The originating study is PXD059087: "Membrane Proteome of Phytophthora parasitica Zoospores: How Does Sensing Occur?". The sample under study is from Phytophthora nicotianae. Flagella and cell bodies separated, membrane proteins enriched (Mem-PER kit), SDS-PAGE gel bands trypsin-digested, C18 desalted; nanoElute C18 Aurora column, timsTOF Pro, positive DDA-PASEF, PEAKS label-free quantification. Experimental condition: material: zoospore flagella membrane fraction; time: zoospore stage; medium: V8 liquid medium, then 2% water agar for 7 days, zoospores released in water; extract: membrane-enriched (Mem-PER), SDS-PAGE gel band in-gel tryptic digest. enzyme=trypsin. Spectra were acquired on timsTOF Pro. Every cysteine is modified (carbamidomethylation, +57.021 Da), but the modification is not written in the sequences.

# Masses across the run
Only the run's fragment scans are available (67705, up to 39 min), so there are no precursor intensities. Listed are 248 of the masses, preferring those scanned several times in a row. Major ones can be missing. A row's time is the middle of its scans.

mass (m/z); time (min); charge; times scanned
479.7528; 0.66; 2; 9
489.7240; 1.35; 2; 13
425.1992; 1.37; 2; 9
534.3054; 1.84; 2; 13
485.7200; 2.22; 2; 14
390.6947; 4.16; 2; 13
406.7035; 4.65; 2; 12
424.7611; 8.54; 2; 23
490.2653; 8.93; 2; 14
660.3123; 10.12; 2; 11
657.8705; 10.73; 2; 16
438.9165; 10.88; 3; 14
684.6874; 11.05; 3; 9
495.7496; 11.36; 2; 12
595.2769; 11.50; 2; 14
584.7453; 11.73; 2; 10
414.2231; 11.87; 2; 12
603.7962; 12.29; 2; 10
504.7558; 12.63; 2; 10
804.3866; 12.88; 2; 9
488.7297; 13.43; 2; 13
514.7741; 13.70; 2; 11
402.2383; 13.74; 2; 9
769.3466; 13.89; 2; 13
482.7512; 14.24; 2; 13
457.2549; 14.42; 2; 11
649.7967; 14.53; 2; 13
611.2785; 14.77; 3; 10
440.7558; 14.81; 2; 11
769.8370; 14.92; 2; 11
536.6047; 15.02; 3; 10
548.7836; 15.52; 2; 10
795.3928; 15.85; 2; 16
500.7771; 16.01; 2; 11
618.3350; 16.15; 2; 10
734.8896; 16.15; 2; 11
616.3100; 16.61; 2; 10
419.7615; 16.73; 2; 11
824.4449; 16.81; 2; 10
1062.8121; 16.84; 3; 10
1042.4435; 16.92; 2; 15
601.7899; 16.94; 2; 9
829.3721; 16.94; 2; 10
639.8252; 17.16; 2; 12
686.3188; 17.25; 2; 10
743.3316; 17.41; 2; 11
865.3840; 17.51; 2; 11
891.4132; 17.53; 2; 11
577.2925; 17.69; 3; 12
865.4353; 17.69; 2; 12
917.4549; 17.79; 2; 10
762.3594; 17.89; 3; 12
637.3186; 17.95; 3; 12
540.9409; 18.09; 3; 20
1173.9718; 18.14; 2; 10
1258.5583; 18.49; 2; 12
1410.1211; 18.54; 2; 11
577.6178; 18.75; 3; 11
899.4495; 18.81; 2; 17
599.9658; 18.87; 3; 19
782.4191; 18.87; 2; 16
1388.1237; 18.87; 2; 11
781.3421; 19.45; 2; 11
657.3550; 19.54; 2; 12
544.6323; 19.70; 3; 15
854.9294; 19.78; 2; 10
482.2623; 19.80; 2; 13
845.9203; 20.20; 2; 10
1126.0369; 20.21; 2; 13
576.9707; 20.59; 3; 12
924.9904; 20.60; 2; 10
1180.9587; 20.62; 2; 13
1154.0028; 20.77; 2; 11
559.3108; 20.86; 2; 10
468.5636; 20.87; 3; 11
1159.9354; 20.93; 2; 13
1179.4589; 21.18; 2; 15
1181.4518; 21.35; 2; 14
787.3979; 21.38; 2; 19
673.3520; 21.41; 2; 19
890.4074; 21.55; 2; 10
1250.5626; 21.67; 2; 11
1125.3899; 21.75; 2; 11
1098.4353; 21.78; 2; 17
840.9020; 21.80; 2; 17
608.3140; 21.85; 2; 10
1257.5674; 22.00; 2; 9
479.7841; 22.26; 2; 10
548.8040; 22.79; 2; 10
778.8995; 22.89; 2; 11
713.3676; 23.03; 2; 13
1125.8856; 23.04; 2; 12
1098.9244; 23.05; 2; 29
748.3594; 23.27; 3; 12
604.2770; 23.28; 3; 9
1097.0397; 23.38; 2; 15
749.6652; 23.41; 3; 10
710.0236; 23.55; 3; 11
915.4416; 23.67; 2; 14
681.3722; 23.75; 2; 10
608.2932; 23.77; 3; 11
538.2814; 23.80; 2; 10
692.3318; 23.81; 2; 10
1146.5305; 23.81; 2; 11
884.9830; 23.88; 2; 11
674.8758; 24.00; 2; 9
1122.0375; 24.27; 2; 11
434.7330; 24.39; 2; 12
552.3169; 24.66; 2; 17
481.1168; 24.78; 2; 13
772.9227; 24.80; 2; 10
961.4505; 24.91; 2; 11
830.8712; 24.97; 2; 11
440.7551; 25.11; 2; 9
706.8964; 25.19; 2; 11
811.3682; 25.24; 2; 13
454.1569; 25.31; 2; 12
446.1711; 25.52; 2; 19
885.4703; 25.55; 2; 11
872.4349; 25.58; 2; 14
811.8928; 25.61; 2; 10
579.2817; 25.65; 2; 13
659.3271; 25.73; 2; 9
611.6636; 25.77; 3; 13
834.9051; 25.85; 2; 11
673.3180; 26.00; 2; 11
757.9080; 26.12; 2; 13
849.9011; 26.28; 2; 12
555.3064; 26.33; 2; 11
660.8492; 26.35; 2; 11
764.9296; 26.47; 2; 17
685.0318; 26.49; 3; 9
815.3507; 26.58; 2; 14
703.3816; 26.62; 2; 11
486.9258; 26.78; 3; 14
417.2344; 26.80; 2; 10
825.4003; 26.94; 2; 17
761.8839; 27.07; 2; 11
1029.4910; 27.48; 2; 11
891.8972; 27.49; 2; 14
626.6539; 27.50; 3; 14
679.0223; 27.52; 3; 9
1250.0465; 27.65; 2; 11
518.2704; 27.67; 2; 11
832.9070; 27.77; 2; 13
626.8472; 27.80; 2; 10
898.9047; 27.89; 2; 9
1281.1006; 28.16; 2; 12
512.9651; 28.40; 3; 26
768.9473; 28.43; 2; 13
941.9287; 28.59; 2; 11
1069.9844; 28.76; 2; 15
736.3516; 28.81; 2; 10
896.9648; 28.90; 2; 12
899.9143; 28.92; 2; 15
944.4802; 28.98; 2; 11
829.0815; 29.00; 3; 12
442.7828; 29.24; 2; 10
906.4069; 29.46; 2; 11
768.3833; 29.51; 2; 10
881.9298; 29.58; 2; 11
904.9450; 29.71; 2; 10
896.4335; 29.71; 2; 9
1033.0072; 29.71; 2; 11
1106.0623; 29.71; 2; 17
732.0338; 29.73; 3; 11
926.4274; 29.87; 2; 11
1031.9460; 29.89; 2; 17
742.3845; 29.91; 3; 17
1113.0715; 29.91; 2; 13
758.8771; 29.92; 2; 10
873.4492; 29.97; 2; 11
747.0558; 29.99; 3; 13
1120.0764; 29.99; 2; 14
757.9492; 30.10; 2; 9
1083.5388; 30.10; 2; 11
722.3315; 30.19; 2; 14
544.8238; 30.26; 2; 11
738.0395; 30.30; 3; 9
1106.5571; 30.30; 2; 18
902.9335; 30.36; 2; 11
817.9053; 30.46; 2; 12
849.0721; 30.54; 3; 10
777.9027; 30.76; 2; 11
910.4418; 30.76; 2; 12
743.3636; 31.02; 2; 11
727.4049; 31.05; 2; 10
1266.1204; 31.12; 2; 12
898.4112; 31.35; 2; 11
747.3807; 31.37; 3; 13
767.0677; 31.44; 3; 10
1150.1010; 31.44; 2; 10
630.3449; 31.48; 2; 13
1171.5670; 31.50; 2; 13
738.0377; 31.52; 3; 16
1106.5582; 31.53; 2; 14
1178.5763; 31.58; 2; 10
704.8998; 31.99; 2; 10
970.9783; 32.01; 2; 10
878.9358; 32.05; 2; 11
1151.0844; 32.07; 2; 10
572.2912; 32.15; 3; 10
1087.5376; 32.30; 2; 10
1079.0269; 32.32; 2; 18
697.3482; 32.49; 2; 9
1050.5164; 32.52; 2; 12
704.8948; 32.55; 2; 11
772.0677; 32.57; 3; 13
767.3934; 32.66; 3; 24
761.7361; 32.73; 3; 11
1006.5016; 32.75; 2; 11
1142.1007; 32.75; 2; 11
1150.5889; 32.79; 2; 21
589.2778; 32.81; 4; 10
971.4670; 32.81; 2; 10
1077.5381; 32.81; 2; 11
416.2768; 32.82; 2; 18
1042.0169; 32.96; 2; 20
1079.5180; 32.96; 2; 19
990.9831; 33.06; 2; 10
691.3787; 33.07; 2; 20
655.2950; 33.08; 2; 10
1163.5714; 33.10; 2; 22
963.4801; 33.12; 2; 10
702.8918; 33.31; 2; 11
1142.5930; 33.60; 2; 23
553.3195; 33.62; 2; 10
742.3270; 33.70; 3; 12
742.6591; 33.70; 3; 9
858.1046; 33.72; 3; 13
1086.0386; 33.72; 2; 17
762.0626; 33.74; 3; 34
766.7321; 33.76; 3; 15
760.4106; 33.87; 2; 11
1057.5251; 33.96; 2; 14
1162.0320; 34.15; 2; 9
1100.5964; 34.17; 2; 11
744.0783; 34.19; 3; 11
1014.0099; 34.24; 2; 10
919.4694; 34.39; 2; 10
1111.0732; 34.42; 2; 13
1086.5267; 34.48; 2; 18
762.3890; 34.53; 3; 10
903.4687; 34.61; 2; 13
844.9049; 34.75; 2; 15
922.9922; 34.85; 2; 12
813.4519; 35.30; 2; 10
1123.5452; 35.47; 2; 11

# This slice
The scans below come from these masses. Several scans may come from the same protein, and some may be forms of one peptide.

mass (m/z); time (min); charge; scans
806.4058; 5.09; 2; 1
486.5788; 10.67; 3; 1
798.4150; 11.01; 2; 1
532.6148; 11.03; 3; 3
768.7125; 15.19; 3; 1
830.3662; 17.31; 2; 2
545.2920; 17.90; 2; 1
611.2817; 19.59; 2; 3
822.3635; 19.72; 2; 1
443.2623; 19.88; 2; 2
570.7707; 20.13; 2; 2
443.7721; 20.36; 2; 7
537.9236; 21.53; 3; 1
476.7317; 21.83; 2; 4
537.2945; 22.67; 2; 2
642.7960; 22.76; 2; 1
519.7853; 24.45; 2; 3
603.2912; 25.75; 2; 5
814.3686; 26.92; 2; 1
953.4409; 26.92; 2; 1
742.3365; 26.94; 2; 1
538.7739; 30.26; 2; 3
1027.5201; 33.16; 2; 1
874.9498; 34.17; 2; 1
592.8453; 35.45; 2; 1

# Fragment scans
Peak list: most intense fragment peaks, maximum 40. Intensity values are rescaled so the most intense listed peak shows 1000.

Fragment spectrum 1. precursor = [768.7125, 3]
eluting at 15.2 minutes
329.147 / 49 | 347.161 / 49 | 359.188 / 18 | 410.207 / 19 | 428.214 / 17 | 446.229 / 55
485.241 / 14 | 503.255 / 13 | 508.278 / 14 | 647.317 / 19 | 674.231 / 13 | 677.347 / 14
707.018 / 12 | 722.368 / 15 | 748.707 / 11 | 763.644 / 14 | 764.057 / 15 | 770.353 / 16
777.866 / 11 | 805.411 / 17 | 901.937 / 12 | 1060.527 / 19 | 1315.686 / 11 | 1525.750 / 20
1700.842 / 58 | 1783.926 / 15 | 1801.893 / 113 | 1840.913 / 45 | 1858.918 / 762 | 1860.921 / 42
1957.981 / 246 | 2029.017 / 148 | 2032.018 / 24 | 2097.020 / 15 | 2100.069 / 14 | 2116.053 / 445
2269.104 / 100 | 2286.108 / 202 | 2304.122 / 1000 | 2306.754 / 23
Peptide call: STSAVGTEQQGDKPITIDEEAK (90%)
Fragment assignments:
805.411	y7
508.278	y9²⁺
1315.686	y12
722.368	y13²⁺
1700.842	y15
1801.893	y16
1858.918	y17
1957.981	y18
2029.017	y19
2116.053	y20
347.161	b4
446.229	b5
503.255	b6
1840.913	y17-H2O
329.147	b4-H2O
428.214	b5-H2O
485.241	b6-H2O
2304.122	p

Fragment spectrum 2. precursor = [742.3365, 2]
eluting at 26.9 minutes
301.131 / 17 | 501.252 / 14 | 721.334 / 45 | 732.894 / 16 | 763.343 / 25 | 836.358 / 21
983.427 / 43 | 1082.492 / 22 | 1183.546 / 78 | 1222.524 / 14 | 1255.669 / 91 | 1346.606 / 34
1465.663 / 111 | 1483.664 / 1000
Peptide call: HYTVFDWGTDSR (99%)
Fragment assignments:
721.334	y6
836.358	y7
983.427	y8
1082.492	y9
1183.546	y10
1346.606	y11
301.131	b2
501.252	b4
763.343	b6
1222.524	b10
1483.664	p

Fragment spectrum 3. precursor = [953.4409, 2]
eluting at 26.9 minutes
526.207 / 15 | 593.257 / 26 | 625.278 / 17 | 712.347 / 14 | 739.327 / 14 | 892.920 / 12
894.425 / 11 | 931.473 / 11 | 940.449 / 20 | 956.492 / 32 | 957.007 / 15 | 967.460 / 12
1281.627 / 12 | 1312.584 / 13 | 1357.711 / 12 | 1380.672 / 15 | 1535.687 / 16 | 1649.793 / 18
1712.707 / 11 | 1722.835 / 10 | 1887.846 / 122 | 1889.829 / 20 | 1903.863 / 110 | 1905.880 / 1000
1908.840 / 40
Peptide call: unknown

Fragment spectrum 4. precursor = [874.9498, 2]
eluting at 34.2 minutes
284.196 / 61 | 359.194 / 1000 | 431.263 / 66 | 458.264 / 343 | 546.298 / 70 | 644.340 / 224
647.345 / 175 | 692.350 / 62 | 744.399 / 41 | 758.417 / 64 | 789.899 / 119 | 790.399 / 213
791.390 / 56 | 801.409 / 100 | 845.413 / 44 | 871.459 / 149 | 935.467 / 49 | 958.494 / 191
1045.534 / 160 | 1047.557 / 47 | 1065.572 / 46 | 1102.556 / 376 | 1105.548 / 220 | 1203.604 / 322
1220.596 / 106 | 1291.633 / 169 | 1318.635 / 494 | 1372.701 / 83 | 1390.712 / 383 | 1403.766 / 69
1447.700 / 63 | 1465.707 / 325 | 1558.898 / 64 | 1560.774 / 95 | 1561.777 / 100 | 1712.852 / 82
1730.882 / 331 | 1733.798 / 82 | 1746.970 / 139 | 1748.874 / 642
Peptide call: AVIFDTGSSNLWVPDK (99%)
Fragment assignments:
359.194	y3
458.264	y4
644.340	y5
871.459	y7
958.494	y8
1045.534	y9
1102.556	y10
1203.604	y11
1318.635	y12
1465.707	y13
789.899	y14²⁺
284.196	b3
431.263	b4
546.298	b5
647.345	b6
791.390	b8
1105.548	b11
1291.633	b12
1390.712	b13
1447.700	y13-H2O
1560.774	y14-H2O
1561.777	y14-NH3
1372.701	b13-H2O
790.399	y14²⁺ M+1

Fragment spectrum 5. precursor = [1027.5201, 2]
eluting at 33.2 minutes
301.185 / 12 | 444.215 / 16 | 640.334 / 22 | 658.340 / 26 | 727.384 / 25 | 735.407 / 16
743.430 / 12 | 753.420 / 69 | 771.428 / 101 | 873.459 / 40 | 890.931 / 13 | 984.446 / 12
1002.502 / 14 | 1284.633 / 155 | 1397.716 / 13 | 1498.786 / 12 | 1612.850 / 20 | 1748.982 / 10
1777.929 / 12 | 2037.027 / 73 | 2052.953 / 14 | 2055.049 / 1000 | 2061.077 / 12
Peptide call: no reliable match

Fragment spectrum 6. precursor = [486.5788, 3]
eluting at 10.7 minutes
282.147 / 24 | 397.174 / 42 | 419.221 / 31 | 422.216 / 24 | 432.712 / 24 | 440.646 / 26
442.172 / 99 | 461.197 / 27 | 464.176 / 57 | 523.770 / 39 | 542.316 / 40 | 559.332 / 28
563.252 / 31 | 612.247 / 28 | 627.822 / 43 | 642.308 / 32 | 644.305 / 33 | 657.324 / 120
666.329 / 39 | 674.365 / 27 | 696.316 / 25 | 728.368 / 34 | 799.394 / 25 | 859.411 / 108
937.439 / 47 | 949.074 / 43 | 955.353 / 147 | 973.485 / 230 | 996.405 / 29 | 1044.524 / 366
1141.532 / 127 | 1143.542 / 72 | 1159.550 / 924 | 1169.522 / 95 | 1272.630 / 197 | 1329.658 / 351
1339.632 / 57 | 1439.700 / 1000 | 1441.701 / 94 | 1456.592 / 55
Peptide call: QGLDANNADDLRR (99%)
Fragment assignments:
559.332	y4
674.365	y5
973.485	y8
1044.524	y9
1159.550	y10
1272.630	y11
1329.658	y12
642.308	b12²⁺
728.368	y6-NH3
1141.532	y10-H2O
627.822	y11-H2O²⁺
282.147	b3-NH3
397.174	b4-NH3
996.405	b10-H2O

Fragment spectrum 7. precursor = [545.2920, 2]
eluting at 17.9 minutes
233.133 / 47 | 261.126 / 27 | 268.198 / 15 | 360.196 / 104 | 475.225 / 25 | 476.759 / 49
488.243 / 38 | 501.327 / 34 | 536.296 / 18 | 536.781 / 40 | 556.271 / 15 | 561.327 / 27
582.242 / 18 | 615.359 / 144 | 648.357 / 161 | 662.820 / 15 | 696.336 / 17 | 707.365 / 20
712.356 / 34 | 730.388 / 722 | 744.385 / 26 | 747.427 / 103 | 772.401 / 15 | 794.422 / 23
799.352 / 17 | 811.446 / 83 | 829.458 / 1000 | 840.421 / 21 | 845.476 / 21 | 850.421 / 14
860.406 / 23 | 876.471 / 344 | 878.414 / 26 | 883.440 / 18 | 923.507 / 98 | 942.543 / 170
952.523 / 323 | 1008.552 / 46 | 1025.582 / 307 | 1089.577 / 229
Peptide call: M(ox)LVDNNLVR (99%)
Fragment assignments:
615.359	y5
730.388	y6
829.458	y7
942.543	y8
261.126	b2
360.196	b3
475.225	b4
811.446	y7-H2O
233.133	a2
536.781	p-NH3²⁺
1089.577	p
Further peaks fit a co-eluting peptide: DVEVSVVSEK [z=2] - y5 561.327, y6 648.357, y7 747.427, y8 876.471

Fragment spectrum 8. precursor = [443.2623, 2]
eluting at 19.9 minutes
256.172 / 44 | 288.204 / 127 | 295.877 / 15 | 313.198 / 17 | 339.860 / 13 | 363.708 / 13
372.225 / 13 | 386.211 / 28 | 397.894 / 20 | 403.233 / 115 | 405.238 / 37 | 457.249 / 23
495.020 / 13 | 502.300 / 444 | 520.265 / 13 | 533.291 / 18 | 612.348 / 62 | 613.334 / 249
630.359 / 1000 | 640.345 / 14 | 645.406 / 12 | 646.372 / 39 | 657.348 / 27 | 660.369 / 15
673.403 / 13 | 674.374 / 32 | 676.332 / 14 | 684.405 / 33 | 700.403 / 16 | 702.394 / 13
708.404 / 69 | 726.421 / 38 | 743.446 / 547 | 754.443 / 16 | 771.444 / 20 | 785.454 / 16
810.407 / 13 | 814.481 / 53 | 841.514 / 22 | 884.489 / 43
Peptide call: AALQVDLR (99%)
Fragment assignments:
288.204	y2
403.233	y3
502.300	y4
630.359	y5
743.446	y6
372.225	y6²⁺
814.481	y7
612.348	y5-H2O
613.334	y5-NH3
726.421	y6-NH3
363.708	y6-NH3²⁺

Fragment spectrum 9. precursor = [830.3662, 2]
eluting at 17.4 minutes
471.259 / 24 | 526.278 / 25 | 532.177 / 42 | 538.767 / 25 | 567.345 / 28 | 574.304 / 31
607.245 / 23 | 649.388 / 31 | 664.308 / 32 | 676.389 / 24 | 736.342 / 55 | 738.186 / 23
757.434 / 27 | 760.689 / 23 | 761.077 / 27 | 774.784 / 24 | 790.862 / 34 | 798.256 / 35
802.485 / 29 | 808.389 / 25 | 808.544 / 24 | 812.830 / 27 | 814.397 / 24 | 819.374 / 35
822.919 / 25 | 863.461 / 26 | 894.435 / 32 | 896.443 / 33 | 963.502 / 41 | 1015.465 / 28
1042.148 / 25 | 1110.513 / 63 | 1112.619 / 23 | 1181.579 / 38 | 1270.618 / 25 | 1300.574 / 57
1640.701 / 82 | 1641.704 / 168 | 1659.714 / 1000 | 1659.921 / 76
Peptide call: M(ox)DESAM(ox)TGESDLLTK (90%)
Fragment assignments:
676.389	y6
963.502	y9
1110.513	y10
1181.579	y11
798.256	b7
532.177	b5-H2O
1659.714	p

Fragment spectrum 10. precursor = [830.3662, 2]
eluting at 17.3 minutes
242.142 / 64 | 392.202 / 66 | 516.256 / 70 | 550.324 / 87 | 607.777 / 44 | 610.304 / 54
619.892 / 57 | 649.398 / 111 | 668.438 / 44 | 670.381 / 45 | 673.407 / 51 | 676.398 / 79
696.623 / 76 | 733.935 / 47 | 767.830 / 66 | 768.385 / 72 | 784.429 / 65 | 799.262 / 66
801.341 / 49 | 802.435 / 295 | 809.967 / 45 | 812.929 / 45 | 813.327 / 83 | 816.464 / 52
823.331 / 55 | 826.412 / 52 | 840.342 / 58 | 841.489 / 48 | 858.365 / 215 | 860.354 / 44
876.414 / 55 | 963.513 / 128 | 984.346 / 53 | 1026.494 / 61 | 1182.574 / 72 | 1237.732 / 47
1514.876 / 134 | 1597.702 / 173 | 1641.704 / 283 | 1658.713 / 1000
Peptide call: M(ox)DESAM(ox)TGESDLLTK (60%) / something unlisted (40%)
Fragment assignments:
676.398	y6
963.513	y9
984.346	b9

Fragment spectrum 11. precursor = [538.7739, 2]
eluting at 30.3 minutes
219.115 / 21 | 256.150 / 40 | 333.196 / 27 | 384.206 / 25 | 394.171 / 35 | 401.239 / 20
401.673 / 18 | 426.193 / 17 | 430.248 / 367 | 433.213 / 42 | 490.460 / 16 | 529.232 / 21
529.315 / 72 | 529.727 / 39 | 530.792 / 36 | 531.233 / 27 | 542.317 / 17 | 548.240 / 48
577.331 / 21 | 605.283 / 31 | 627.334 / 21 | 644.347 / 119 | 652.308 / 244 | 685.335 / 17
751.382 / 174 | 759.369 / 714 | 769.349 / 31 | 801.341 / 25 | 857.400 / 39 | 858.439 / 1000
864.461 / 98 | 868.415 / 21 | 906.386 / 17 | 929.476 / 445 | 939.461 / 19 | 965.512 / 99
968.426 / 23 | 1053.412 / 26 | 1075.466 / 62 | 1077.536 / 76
Peptide call: FAVDDVPWK (99%)
Fragment assignments:
333.196	y2
430.248	y3
529.315	y4
644.347	y5
759.369	y6
858.439	y7
929.476	y8
219.115	b2
433.213	b4
548.240	b5

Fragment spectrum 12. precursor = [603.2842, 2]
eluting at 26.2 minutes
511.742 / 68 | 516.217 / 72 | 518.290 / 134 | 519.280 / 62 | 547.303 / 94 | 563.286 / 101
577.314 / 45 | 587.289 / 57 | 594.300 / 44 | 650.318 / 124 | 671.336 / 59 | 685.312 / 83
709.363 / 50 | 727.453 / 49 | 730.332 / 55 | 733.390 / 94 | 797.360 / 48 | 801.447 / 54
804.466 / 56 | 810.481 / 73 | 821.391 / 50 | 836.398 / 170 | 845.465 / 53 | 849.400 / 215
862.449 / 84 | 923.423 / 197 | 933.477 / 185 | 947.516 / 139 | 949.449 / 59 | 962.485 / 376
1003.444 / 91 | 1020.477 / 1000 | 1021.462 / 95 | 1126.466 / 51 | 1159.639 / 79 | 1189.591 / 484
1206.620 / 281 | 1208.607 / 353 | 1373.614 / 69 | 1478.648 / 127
Peptide call: NAPSWMAICR (50%) / NAPSWMALCR (50%)
Fragment assignments, taking the likeliest candidate:
519.280	y4
650.318	y5
836.398	y6
923.423	y7
1020.477	y8
1003.444	y8-NH3

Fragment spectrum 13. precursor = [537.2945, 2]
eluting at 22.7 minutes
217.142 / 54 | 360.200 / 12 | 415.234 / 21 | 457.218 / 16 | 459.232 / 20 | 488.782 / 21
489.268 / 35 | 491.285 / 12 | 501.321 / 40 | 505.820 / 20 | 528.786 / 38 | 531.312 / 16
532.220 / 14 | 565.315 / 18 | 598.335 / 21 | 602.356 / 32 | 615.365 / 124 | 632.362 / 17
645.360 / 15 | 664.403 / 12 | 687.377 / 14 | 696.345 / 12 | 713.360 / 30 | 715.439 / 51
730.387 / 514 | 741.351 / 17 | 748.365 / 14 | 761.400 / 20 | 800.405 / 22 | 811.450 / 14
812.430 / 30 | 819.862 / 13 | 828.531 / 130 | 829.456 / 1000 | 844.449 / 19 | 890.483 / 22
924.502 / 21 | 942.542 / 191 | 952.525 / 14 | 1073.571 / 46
Against scan 7, this peptide measures about 16.00 Da lighter. The peaks in common include scan 7's y5, y6, y7 and y8. Moved by the same mass: scan 7's b4 to 459.232.
Peptide call: MLVDNNLVR (99%)
Fragment assignments:
501.321	y4
615.365	y5
730.387	y6
829.456	y7
415.234	y7²⁺
942.542	y8
459.232	b4
800.405	b7
598.335	y5-NH3
713.360	y6-NH3
811.450	y7-H2O
812.430	y7-NH3
217.142	a2
528.786	p-NH3²⁺
Further peaks fit a co-eluting peptide: VM(ox)LLAPTSVK [z=2] - b3 360.200, y6 602.356, y7 715.439, y8 828.531

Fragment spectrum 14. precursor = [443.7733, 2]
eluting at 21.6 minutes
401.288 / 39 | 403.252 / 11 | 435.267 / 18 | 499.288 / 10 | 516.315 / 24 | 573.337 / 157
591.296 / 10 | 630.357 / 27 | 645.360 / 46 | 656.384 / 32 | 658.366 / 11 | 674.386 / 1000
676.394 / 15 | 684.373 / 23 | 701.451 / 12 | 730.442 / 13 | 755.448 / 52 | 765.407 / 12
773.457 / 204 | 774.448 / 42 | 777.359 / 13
Peptide call: LVTGDLIR (99%)
Fragment assignments:
401.288	y3
516.315	y4
573.337	y5
674.386	y6
773.457	y7
499.288	y4-NH3
755.448	y7-H2O

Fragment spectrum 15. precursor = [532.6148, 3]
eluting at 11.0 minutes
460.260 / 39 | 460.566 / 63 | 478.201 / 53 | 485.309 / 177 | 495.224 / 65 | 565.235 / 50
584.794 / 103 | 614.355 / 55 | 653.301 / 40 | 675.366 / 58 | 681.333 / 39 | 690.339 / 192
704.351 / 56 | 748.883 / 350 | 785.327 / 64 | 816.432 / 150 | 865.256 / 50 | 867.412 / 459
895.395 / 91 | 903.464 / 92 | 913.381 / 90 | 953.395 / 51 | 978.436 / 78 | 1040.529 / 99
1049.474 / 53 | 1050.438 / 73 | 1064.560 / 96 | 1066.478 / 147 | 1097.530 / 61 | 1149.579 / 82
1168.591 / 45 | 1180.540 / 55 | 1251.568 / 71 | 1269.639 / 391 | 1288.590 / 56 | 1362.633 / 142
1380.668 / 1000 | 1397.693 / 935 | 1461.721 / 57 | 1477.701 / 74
Peptide call: VVQTAGHSAMEPGIAK (99%)
Fragment assignments:
485.309	y5
614.355	y6
816.432	y8
903.464	y9
1040.529	y10
1097.530	y11
1168.591	y12
584.794	y12²⁺
1269.639	y13
1397.693	y14
748.883	y15²⁺
1380.668	y14-NH3
690.339	y14-H2O²⁺
675.366	b7-H2O
681.333	b14-NH3²⁺

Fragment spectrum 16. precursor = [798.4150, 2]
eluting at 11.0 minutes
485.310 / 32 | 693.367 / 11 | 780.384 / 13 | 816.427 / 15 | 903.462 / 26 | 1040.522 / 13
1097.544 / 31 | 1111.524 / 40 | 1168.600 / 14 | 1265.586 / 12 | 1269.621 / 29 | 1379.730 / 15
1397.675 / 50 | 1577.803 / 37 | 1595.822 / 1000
Same neutral mass as scan 15, at another charge and at about the same time. Shared peaks include scan 15's y5, y8, y9, y10, y11, y12, y13 and y14.
Peptide call: VVQTAGHSAMEPGIAK (99%)
Fragment assignments:
485.310	y5
816.427	y8
903.462	y9
1040.522	y10
1097.544	y11
1168.600	y12
1269.621	y13
1397.675	y14
693.367	b7
1111.524	b11
1265.586	b13
1595.822	p

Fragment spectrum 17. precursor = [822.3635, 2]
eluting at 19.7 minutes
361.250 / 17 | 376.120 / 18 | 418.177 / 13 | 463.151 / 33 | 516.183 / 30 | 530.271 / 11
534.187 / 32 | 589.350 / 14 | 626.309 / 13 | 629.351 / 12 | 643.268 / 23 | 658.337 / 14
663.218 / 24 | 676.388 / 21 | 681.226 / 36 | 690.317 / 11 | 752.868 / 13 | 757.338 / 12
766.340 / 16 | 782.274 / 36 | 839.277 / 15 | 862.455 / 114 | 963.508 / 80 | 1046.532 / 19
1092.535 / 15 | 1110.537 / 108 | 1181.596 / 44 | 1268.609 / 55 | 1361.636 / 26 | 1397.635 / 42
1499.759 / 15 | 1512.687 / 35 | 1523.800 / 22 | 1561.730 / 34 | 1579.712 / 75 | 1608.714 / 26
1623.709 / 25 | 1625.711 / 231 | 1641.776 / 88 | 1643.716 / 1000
Relative to scan 9, this peptide measures about 16.01 Da lighter. Recurring here: that scan's y6, y9 and y10.
Peptide call: MDESAM(ox)TGESDLLTK (99%)
Fragment assignments:
361.250	y3
589.350	y5
676.388	y6
862.455	y8
963.508	y9
1110.537	y10
1268.609	y12
1397.635	y13
1512.687	y14
376.120	b3
463.151	b4
534.187	b5
681.226	b6
782.274	b7
839.277	b8
1092.535	y10-H2O
690.317	y13-H2O²⁺
516.183	b5-H2O
663.218	b6-H2O
1643.716	p

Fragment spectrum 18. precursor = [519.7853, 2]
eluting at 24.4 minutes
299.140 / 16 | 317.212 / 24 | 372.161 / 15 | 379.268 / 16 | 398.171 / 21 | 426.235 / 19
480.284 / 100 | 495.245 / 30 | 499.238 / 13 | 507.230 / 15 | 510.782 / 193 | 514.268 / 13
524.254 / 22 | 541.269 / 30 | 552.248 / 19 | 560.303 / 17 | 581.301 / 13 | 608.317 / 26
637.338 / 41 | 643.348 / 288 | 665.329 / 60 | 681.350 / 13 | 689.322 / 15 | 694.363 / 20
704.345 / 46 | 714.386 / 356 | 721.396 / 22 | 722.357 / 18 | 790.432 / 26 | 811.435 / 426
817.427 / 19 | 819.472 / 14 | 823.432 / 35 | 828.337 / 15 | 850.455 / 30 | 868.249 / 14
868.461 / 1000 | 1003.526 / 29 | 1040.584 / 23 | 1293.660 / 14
Peptide call: GLGPAYYLGK (99%)
Fragment assignments:
480.284	y4
643.348	y5
714.386	y6
811.435	y7
868.461	y8
722.357	b7
704.345	b7-H2O
817.427	b8-H2O
694.363	a7
510.782	p-H2O²⁺
398.171	internal AYY
665.329	internal PAYYLG

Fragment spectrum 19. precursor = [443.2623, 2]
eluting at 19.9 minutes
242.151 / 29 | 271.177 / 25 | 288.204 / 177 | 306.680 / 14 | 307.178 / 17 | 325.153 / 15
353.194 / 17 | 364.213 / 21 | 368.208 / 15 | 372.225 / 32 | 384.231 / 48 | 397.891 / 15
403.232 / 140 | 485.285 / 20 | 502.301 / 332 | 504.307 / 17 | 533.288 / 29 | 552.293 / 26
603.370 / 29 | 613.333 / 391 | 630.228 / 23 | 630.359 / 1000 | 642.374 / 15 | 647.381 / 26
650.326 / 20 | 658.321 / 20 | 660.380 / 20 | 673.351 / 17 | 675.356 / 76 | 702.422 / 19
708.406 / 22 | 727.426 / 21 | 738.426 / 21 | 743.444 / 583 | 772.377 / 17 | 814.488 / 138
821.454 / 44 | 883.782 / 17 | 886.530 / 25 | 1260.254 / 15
The same precursor as scan 8 and at about the same time. Recurring here: that scan's y2, y3, y4, y5, y6, y6²⁺ and y7.
Peptide call: AALQVDLR (99%)
Fragment assignments:
288.204	y2
403.232	y3
502.301	y4
630.359	y5
743.444	y6
372.225	y6²⁺
814.488	y7
271.177	y2-NH3
613.333	y5-NH3
306.680	y5-H2O²⁺
242.151	internal LQ

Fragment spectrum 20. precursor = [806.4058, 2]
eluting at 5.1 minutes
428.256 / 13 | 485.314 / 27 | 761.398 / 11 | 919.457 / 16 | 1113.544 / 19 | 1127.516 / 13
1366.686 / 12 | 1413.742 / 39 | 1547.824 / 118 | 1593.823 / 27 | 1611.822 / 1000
Compared with scan 16, this peptide measures about 15.98 Da heavier. Shared peaks include that scan's y5. Moved by the same mass: that scan's b11 to 1127.516, y9 to 919.457, y11 to 1113.544.
Peptide call: VVQTAGHSAM(ox)EPGIAK (90%)
Fragment assignments:
485.314	y5
761.398	y7
919.457	y9
1113.544	y11
428.256	b4
1127.516	b11
1611.822	p

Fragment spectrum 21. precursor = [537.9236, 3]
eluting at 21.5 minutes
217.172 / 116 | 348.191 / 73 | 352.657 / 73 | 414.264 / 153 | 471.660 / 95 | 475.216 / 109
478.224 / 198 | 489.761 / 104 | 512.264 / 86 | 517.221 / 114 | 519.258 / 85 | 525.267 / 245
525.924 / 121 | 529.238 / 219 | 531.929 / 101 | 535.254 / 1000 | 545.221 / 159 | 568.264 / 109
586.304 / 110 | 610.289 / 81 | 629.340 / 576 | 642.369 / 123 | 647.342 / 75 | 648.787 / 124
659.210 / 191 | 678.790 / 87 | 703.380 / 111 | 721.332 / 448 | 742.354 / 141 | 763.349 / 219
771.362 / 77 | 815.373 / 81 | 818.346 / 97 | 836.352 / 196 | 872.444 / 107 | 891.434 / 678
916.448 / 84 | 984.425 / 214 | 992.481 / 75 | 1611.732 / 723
Against scan 2, the neutral mass is about 128.09 Da heavier. The peaks in common include scan 2's y6 and y7. Shifted by that mass: that scan's b4 to 629.340 (b5 here), b6 to 891.434 (b7 here).
Peptide call: KHYTVFDWGTDSR (90%)
Fragment assignments:
478.224	y4
721.332	y6
836.352	y7
629.340	b5
891.434	b7
352.657	y6-NH3²⁺
818.346	y7-H2O
512.264	b4-H2O
348.191	internal TVF

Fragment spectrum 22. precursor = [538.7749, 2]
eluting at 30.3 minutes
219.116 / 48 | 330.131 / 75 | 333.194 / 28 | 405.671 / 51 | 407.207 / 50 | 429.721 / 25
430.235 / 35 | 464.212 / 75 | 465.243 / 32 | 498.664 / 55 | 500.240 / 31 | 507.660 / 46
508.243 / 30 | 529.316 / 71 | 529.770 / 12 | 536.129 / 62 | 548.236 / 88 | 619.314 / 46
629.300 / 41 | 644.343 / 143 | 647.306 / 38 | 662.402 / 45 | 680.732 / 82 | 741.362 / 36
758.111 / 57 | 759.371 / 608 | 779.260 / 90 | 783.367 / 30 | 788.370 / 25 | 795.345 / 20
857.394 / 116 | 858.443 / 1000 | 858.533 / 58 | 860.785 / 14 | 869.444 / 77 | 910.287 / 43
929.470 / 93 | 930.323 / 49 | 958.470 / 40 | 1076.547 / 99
The same precursor as scan 11 and at about the same time. Shared peaks include that scan's b2, b5, y2, y4, y5, y6, y7 and y8.
Peptide call: FAVDDVPWK (99%)
Fragment assignments:
333.194	y2
529.316	y4
644.343	y5
759.371	y6
858.443	y7
429.721	y7²⁺
929.470	y8
465.243	y8²⁺
219.116	b2
548.236	b5
647.306	b6
741.362	y6-H2O
629.300	b6-H2O
619.314	a6
529.770	p-H2O²⁺
1076.547	p
330.131	internal VDD

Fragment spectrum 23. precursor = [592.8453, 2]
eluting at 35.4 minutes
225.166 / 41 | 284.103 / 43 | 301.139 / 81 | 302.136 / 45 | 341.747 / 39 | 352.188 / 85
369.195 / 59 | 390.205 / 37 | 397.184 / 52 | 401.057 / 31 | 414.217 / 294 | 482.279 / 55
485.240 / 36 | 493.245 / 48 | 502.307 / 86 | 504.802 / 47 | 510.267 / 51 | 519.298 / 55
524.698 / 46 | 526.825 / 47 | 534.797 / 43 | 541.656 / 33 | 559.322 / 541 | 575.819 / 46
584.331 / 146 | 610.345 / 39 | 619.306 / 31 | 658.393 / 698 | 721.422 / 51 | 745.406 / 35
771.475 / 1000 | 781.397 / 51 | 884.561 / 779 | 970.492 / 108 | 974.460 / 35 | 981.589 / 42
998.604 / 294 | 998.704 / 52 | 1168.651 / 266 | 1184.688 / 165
Peptide call: WNLLVGDIVR (99%)
Fragment assignments:
502.307	y4
559.322	y5
658.393	y6
771.475	y7
884.561	y8
998.604	y9
414.217	b3
981.589	y9-NH3
284.103	b2-NH3
397.184	b3-NH3
510.267	b4-NH3
781.397	b7-NH3
584.331	p-NH3²⁺
1184.688	p

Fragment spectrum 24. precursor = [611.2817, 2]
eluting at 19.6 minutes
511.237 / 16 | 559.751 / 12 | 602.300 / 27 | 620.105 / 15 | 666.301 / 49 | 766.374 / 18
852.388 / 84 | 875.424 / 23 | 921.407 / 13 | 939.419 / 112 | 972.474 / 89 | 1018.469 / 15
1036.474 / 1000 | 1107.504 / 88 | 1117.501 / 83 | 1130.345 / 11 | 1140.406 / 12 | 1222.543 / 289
Peptide call: NAPSWM(ox)AICR (50%) / NAPSWM(ox)ALCR (50%)
Fragment assignments, taking the likeliest candidate:
666.301	y5
852.388	y6
939.419	y7
1036.474	y8
1107.504	y9
875.424	y7-CH4SO
921.407	y7-H2O
972.474	y8-CH4SO
1018.469	y8-H2O

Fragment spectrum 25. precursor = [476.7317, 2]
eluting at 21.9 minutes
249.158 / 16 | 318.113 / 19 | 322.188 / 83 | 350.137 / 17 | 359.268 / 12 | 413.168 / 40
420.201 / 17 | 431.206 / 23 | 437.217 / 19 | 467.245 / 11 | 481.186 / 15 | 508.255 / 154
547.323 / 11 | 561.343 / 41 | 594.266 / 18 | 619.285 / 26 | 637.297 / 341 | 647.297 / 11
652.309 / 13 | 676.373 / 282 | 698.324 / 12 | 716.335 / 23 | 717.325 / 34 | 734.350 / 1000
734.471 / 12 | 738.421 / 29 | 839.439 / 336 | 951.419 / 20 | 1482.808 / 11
Peptide call: AFPEADFR (99%)
Fragment assignments:
322.188	y2
437.217	y3
508.255	y4
637.297	y5
734.350	y6
619.285	y5-H2O
716.335	y6-H2O
717.325	y6-NH3
413.168	internal PEAD
Further peaks fit a co-eluting peptide: IYDAMIVK [z=2] - y3 359.268, y5 561.343, b5 594.266, y6 676.373, y7 839.439

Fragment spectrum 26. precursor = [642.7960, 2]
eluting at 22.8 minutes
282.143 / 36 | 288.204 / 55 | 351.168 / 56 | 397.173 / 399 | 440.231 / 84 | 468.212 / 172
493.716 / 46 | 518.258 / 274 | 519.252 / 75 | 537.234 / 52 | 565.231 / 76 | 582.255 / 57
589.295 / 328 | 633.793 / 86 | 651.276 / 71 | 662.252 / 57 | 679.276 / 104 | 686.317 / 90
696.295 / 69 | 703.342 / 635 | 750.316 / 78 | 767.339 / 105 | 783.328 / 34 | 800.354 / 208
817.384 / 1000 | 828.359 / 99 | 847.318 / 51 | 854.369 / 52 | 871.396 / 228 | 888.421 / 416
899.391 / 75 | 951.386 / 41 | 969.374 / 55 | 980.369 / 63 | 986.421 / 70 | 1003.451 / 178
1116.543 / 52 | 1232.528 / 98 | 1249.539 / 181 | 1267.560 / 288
Peptide call: (pyro)-QGLDANNADDLR (99%)
Fragment assignments:
288.204	y2
518.258	y4
589.295	y5
703.342	y6
817.384	y7
888.421	y8
1003.451	y9
1116.543	y10
282.143	b3
397.173	b4
468.212	b5
582.255	b6
696.295	b7
767.339	b8
686.317	y6-NH3
800.354	y7-NH3
871.396	y8-NH3
986.421	y9-NH3
493.716	y9-NH3²⁺
565.231	b6-NH3
679.276	b7-NH3
750.316	b8-NH3
980.369	b10-NH3
633.793	p-H2O²⁺

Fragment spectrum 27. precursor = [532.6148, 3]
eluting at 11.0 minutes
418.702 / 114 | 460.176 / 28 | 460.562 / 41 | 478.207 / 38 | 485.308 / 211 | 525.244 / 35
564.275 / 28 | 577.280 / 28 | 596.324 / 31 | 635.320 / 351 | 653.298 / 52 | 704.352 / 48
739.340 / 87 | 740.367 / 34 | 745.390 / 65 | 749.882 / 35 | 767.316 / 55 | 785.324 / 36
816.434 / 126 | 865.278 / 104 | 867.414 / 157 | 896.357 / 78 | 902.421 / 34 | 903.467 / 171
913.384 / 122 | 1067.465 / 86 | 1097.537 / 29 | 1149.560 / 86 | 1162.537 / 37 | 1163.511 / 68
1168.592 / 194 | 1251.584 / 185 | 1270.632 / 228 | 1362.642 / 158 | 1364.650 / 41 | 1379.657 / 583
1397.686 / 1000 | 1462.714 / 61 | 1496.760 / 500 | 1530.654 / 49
Same precursor as scan 15 and at about the same time. Shared peaks include that scan's y5, y8, y9, y11, y12 and y14.
Peptide call: VVQTAGHSAMEPGIAK (99%)
Fragment assignments:
485.308	y5
745.390	y7
816.434	y8
903.467	y9
1097.537	y11
1168.592	y12
635.320	y13²⁺
1397.686	y14
1496.760	y15
1379.657	y14-H2O
740.367	y15-NH3²⁺

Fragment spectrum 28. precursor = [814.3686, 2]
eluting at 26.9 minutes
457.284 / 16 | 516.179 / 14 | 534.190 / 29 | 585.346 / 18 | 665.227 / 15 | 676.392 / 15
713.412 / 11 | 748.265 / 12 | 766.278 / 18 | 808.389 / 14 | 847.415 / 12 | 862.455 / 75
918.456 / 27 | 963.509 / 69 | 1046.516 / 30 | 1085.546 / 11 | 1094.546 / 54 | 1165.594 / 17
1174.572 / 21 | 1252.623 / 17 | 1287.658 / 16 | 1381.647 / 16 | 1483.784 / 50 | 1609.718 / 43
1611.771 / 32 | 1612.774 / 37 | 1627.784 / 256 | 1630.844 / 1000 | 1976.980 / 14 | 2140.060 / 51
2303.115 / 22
Against scan 17, this peptide measures about 15.99 Da lighter. Shared peaks include that scan's b5, y6, y8 and y9. Moved by the same mass: scan 17's b6 to 665.227, b7 to 766.278, y10 to 1094.546, y12 to 1252.623, y13 to 1381.647.
Peptide call: MDESAMTGESDLLTK (99%)
Fragment assignments:
676.392	y6
862.455	y8
963.509	y9
1094.546	y10
1165.594	y11
1252.623	y12
1381.647	y13
534.190	b5
665.227	b6
766.278	b7
516.179	b5-H2O
748.265	b7-H2O

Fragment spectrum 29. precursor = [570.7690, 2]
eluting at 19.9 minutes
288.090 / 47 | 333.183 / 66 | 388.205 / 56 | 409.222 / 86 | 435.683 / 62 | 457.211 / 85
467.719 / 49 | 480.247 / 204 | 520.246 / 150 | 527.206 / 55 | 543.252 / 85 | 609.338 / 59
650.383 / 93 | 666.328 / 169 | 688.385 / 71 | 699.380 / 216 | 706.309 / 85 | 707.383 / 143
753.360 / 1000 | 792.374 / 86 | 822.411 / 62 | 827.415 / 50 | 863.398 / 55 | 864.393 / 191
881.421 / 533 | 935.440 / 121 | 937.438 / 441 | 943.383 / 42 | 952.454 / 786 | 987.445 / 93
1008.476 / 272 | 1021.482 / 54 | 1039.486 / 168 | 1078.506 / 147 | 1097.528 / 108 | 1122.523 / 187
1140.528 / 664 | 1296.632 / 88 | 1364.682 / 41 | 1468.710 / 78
Peptide call: TSAQSWFADK (99%)
Fragment assignments:
333.183	y3
480.247	y4
666.328	y5
753.360	y6
881.421	y7
952.454	y8
1039.486	y9
520.246	y9²⁺
863.398	y7-H2O
864.393	y7-NH3
935.440	y8-NH3
467.719	y8-H2O²⁺
1021.482	y9-H2O
457.211	b5-H2O

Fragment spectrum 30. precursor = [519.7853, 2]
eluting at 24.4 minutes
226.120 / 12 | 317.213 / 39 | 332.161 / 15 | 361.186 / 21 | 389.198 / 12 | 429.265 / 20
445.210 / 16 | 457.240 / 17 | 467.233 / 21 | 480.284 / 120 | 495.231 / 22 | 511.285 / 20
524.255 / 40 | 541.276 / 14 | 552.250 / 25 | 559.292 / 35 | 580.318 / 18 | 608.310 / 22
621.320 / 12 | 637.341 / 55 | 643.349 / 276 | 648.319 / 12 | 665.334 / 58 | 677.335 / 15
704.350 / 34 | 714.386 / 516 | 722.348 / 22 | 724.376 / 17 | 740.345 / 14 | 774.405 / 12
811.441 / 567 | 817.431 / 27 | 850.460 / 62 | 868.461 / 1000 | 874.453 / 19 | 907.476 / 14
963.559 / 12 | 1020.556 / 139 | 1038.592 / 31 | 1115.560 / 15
Same precursor as scan 18 and at about the same time. The peaks in common include scan 18's b7, y4, y5, y6, y7 and y8.
Peptide call: GLGPAYYLGK (99%)
Fragment assignments:
480.284	y4
643.349	y5
714.386	y6
811.441	y7
868.461	y8
559.292	b6
722.348	b7
541.276	b6-H2O
704.350	b7-H2O
817.431	b8-H2O
874.453	b9-H2O
226.120	internal GPA
332.161	internal PAY
608.310	internal PAYYL
665.334	internal PAYYLG

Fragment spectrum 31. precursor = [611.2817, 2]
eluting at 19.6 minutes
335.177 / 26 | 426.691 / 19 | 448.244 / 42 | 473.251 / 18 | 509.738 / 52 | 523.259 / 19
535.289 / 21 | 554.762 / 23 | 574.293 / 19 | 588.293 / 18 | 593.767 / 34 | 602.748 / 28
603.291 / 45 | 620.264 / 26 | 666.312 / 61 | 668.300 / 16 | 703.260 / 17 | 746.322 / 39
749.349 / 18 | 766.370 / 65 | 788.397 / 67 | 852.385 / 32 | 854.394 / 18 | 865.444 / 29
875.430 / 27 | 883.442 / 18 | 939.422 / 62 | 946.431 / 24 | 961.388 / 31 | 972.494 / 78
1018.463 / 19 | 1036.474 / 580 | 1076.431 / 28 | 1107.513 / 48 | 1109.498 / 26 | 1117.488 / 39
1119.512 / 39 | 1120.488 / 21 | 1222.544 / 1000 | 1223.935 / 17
Peptide call: NAPSWM(ox)AICR (50%) / NAPSWM(ox)ALCR (50%)
Fragment assignments, taking the likeliest candidate:
666.312	y5
852.385	y6
426.691	y6²⁺
939.422	y7
1036.474	y8
1107.513	y9
1018.463	y8-H2O
509.738	y8-H2O²⁺

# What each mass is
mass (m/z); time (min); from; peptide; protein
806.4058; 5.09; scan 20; VVQTAGHSAM(ox)EPGIAK; Proline iminopeptidase (A0A0W8D6D6)
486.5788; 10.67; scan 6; QGLDANNADDLRR; Calcium-transporting ATPase (W2M4E3)
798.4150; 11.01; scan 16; VVQTAGHSAMEPGIAK; Proline iminopeptidase (A0A0W8D6D6)
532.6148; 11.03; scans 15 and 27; VVQTAGHSAMEPGIAK; Proline iminopeptidase (A0A0W8D6D6)
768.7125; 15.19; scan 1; STSAVGTEQQGDKPITIDEEAK; Uncharacterized protein (W2JA08)
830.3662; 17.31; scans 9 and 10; M(ox)DESAM(ox)TGESDLLTK; Calcium-transporting ATPase (W2M4E3)
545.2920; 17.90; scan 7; M(ox)LVDNNLVR; Calcium-transporting ATPase (W2M4E3)
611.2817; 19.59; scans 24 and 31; NAPSWM(ox)AICR (I or L uncertain); Calcium-transporting ATPase (W2M4E3)
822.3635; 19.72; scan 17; MDESAM(ox)TGESDLLTK; Calcium-transporting ATPase (W2M4E3)
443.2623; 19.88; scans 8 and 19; AALQVDLR; Calcium-transporting ATPase (W2M4E3)
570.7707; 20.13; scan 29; TSAQSWFADK; Uncharacterized protein (W2JA08)
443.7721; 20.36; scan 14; LVTGDLIR; Calcium-transporting ATPase (W2M4E3)
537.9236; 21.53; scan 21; KHYTVFDWGTDSR; Aspartic protease (W2GDN7)
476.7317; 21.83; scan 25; AFPEADFR; Proline iminopeptidase (A0A0W8D6D6)
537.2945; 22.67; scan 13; MLVDNNLVR; Calcium-transporting ATPase (W2M4E3)
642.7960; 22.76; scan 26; (pyro)-QGLDANNADDLR; Calcium-transporting ATPase (W2M4E3)
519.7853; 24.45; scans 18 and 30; GLGPAYYLGK; Aspartic protease (W2GDN7)
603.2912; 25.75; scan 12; NAPSWMAICR (I or L uncertain); Calcium-transporting ATPase (W2M4E3)
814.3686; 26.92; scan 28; MDESAMTGESDLLTK; Calcium-transporting ATPase (W2M4E3)
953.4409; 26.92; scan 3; unknown; -
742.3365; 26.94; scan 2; HYTVFDWGTDSR; Aspartic protease (W2GDN7)
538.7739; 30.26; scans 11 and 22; FAVDDVPWK; Calcium-transporting ATPase (W2M4E3)
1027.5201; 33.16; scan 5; unknown; -
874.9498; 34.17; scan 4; AVIFDTGSSNLWVPDK; Aspartic protease (W2GDN7)
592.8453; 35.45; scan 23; WNLLVGDIVR; Calcium-transporting ATPase (W2M4E3)

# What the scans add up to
- Scans 1 and 29: 2 peptides of Uncharacterized protein (AM587_10003502, W2JA08). These scans cover residues 211-220 and 319-340 of its 342 residues.
- Scans 2, 4, 18, 21 and 30: 4 peptides of Aspartic protease (AM587_10002369, W2GDN7). These scans cover residues 95-110, 171-180 and 366-378 of its 388 residues.
- Scans 6, 7, 8, 9, 11, 12, 13, 14, 17, 19, 22, 23, 24, 26, 28 and 31: 9 peptides of Calcium-transporting ATPase (L914_21162, W2M4E3). These scans cover residues 5-12, 36-56, 166-175, 196-210, 337-345, 386-394 and 1002-1011 of its 1059 residues. Scan 10 may belong here too.
- Scans 15, 16, 20, 25 and 27: 2 peptides of Proline iminopeptidase (AM587_10017579, A0A0W8D6D6). These scans cover residues 847-870 of its 882 residues.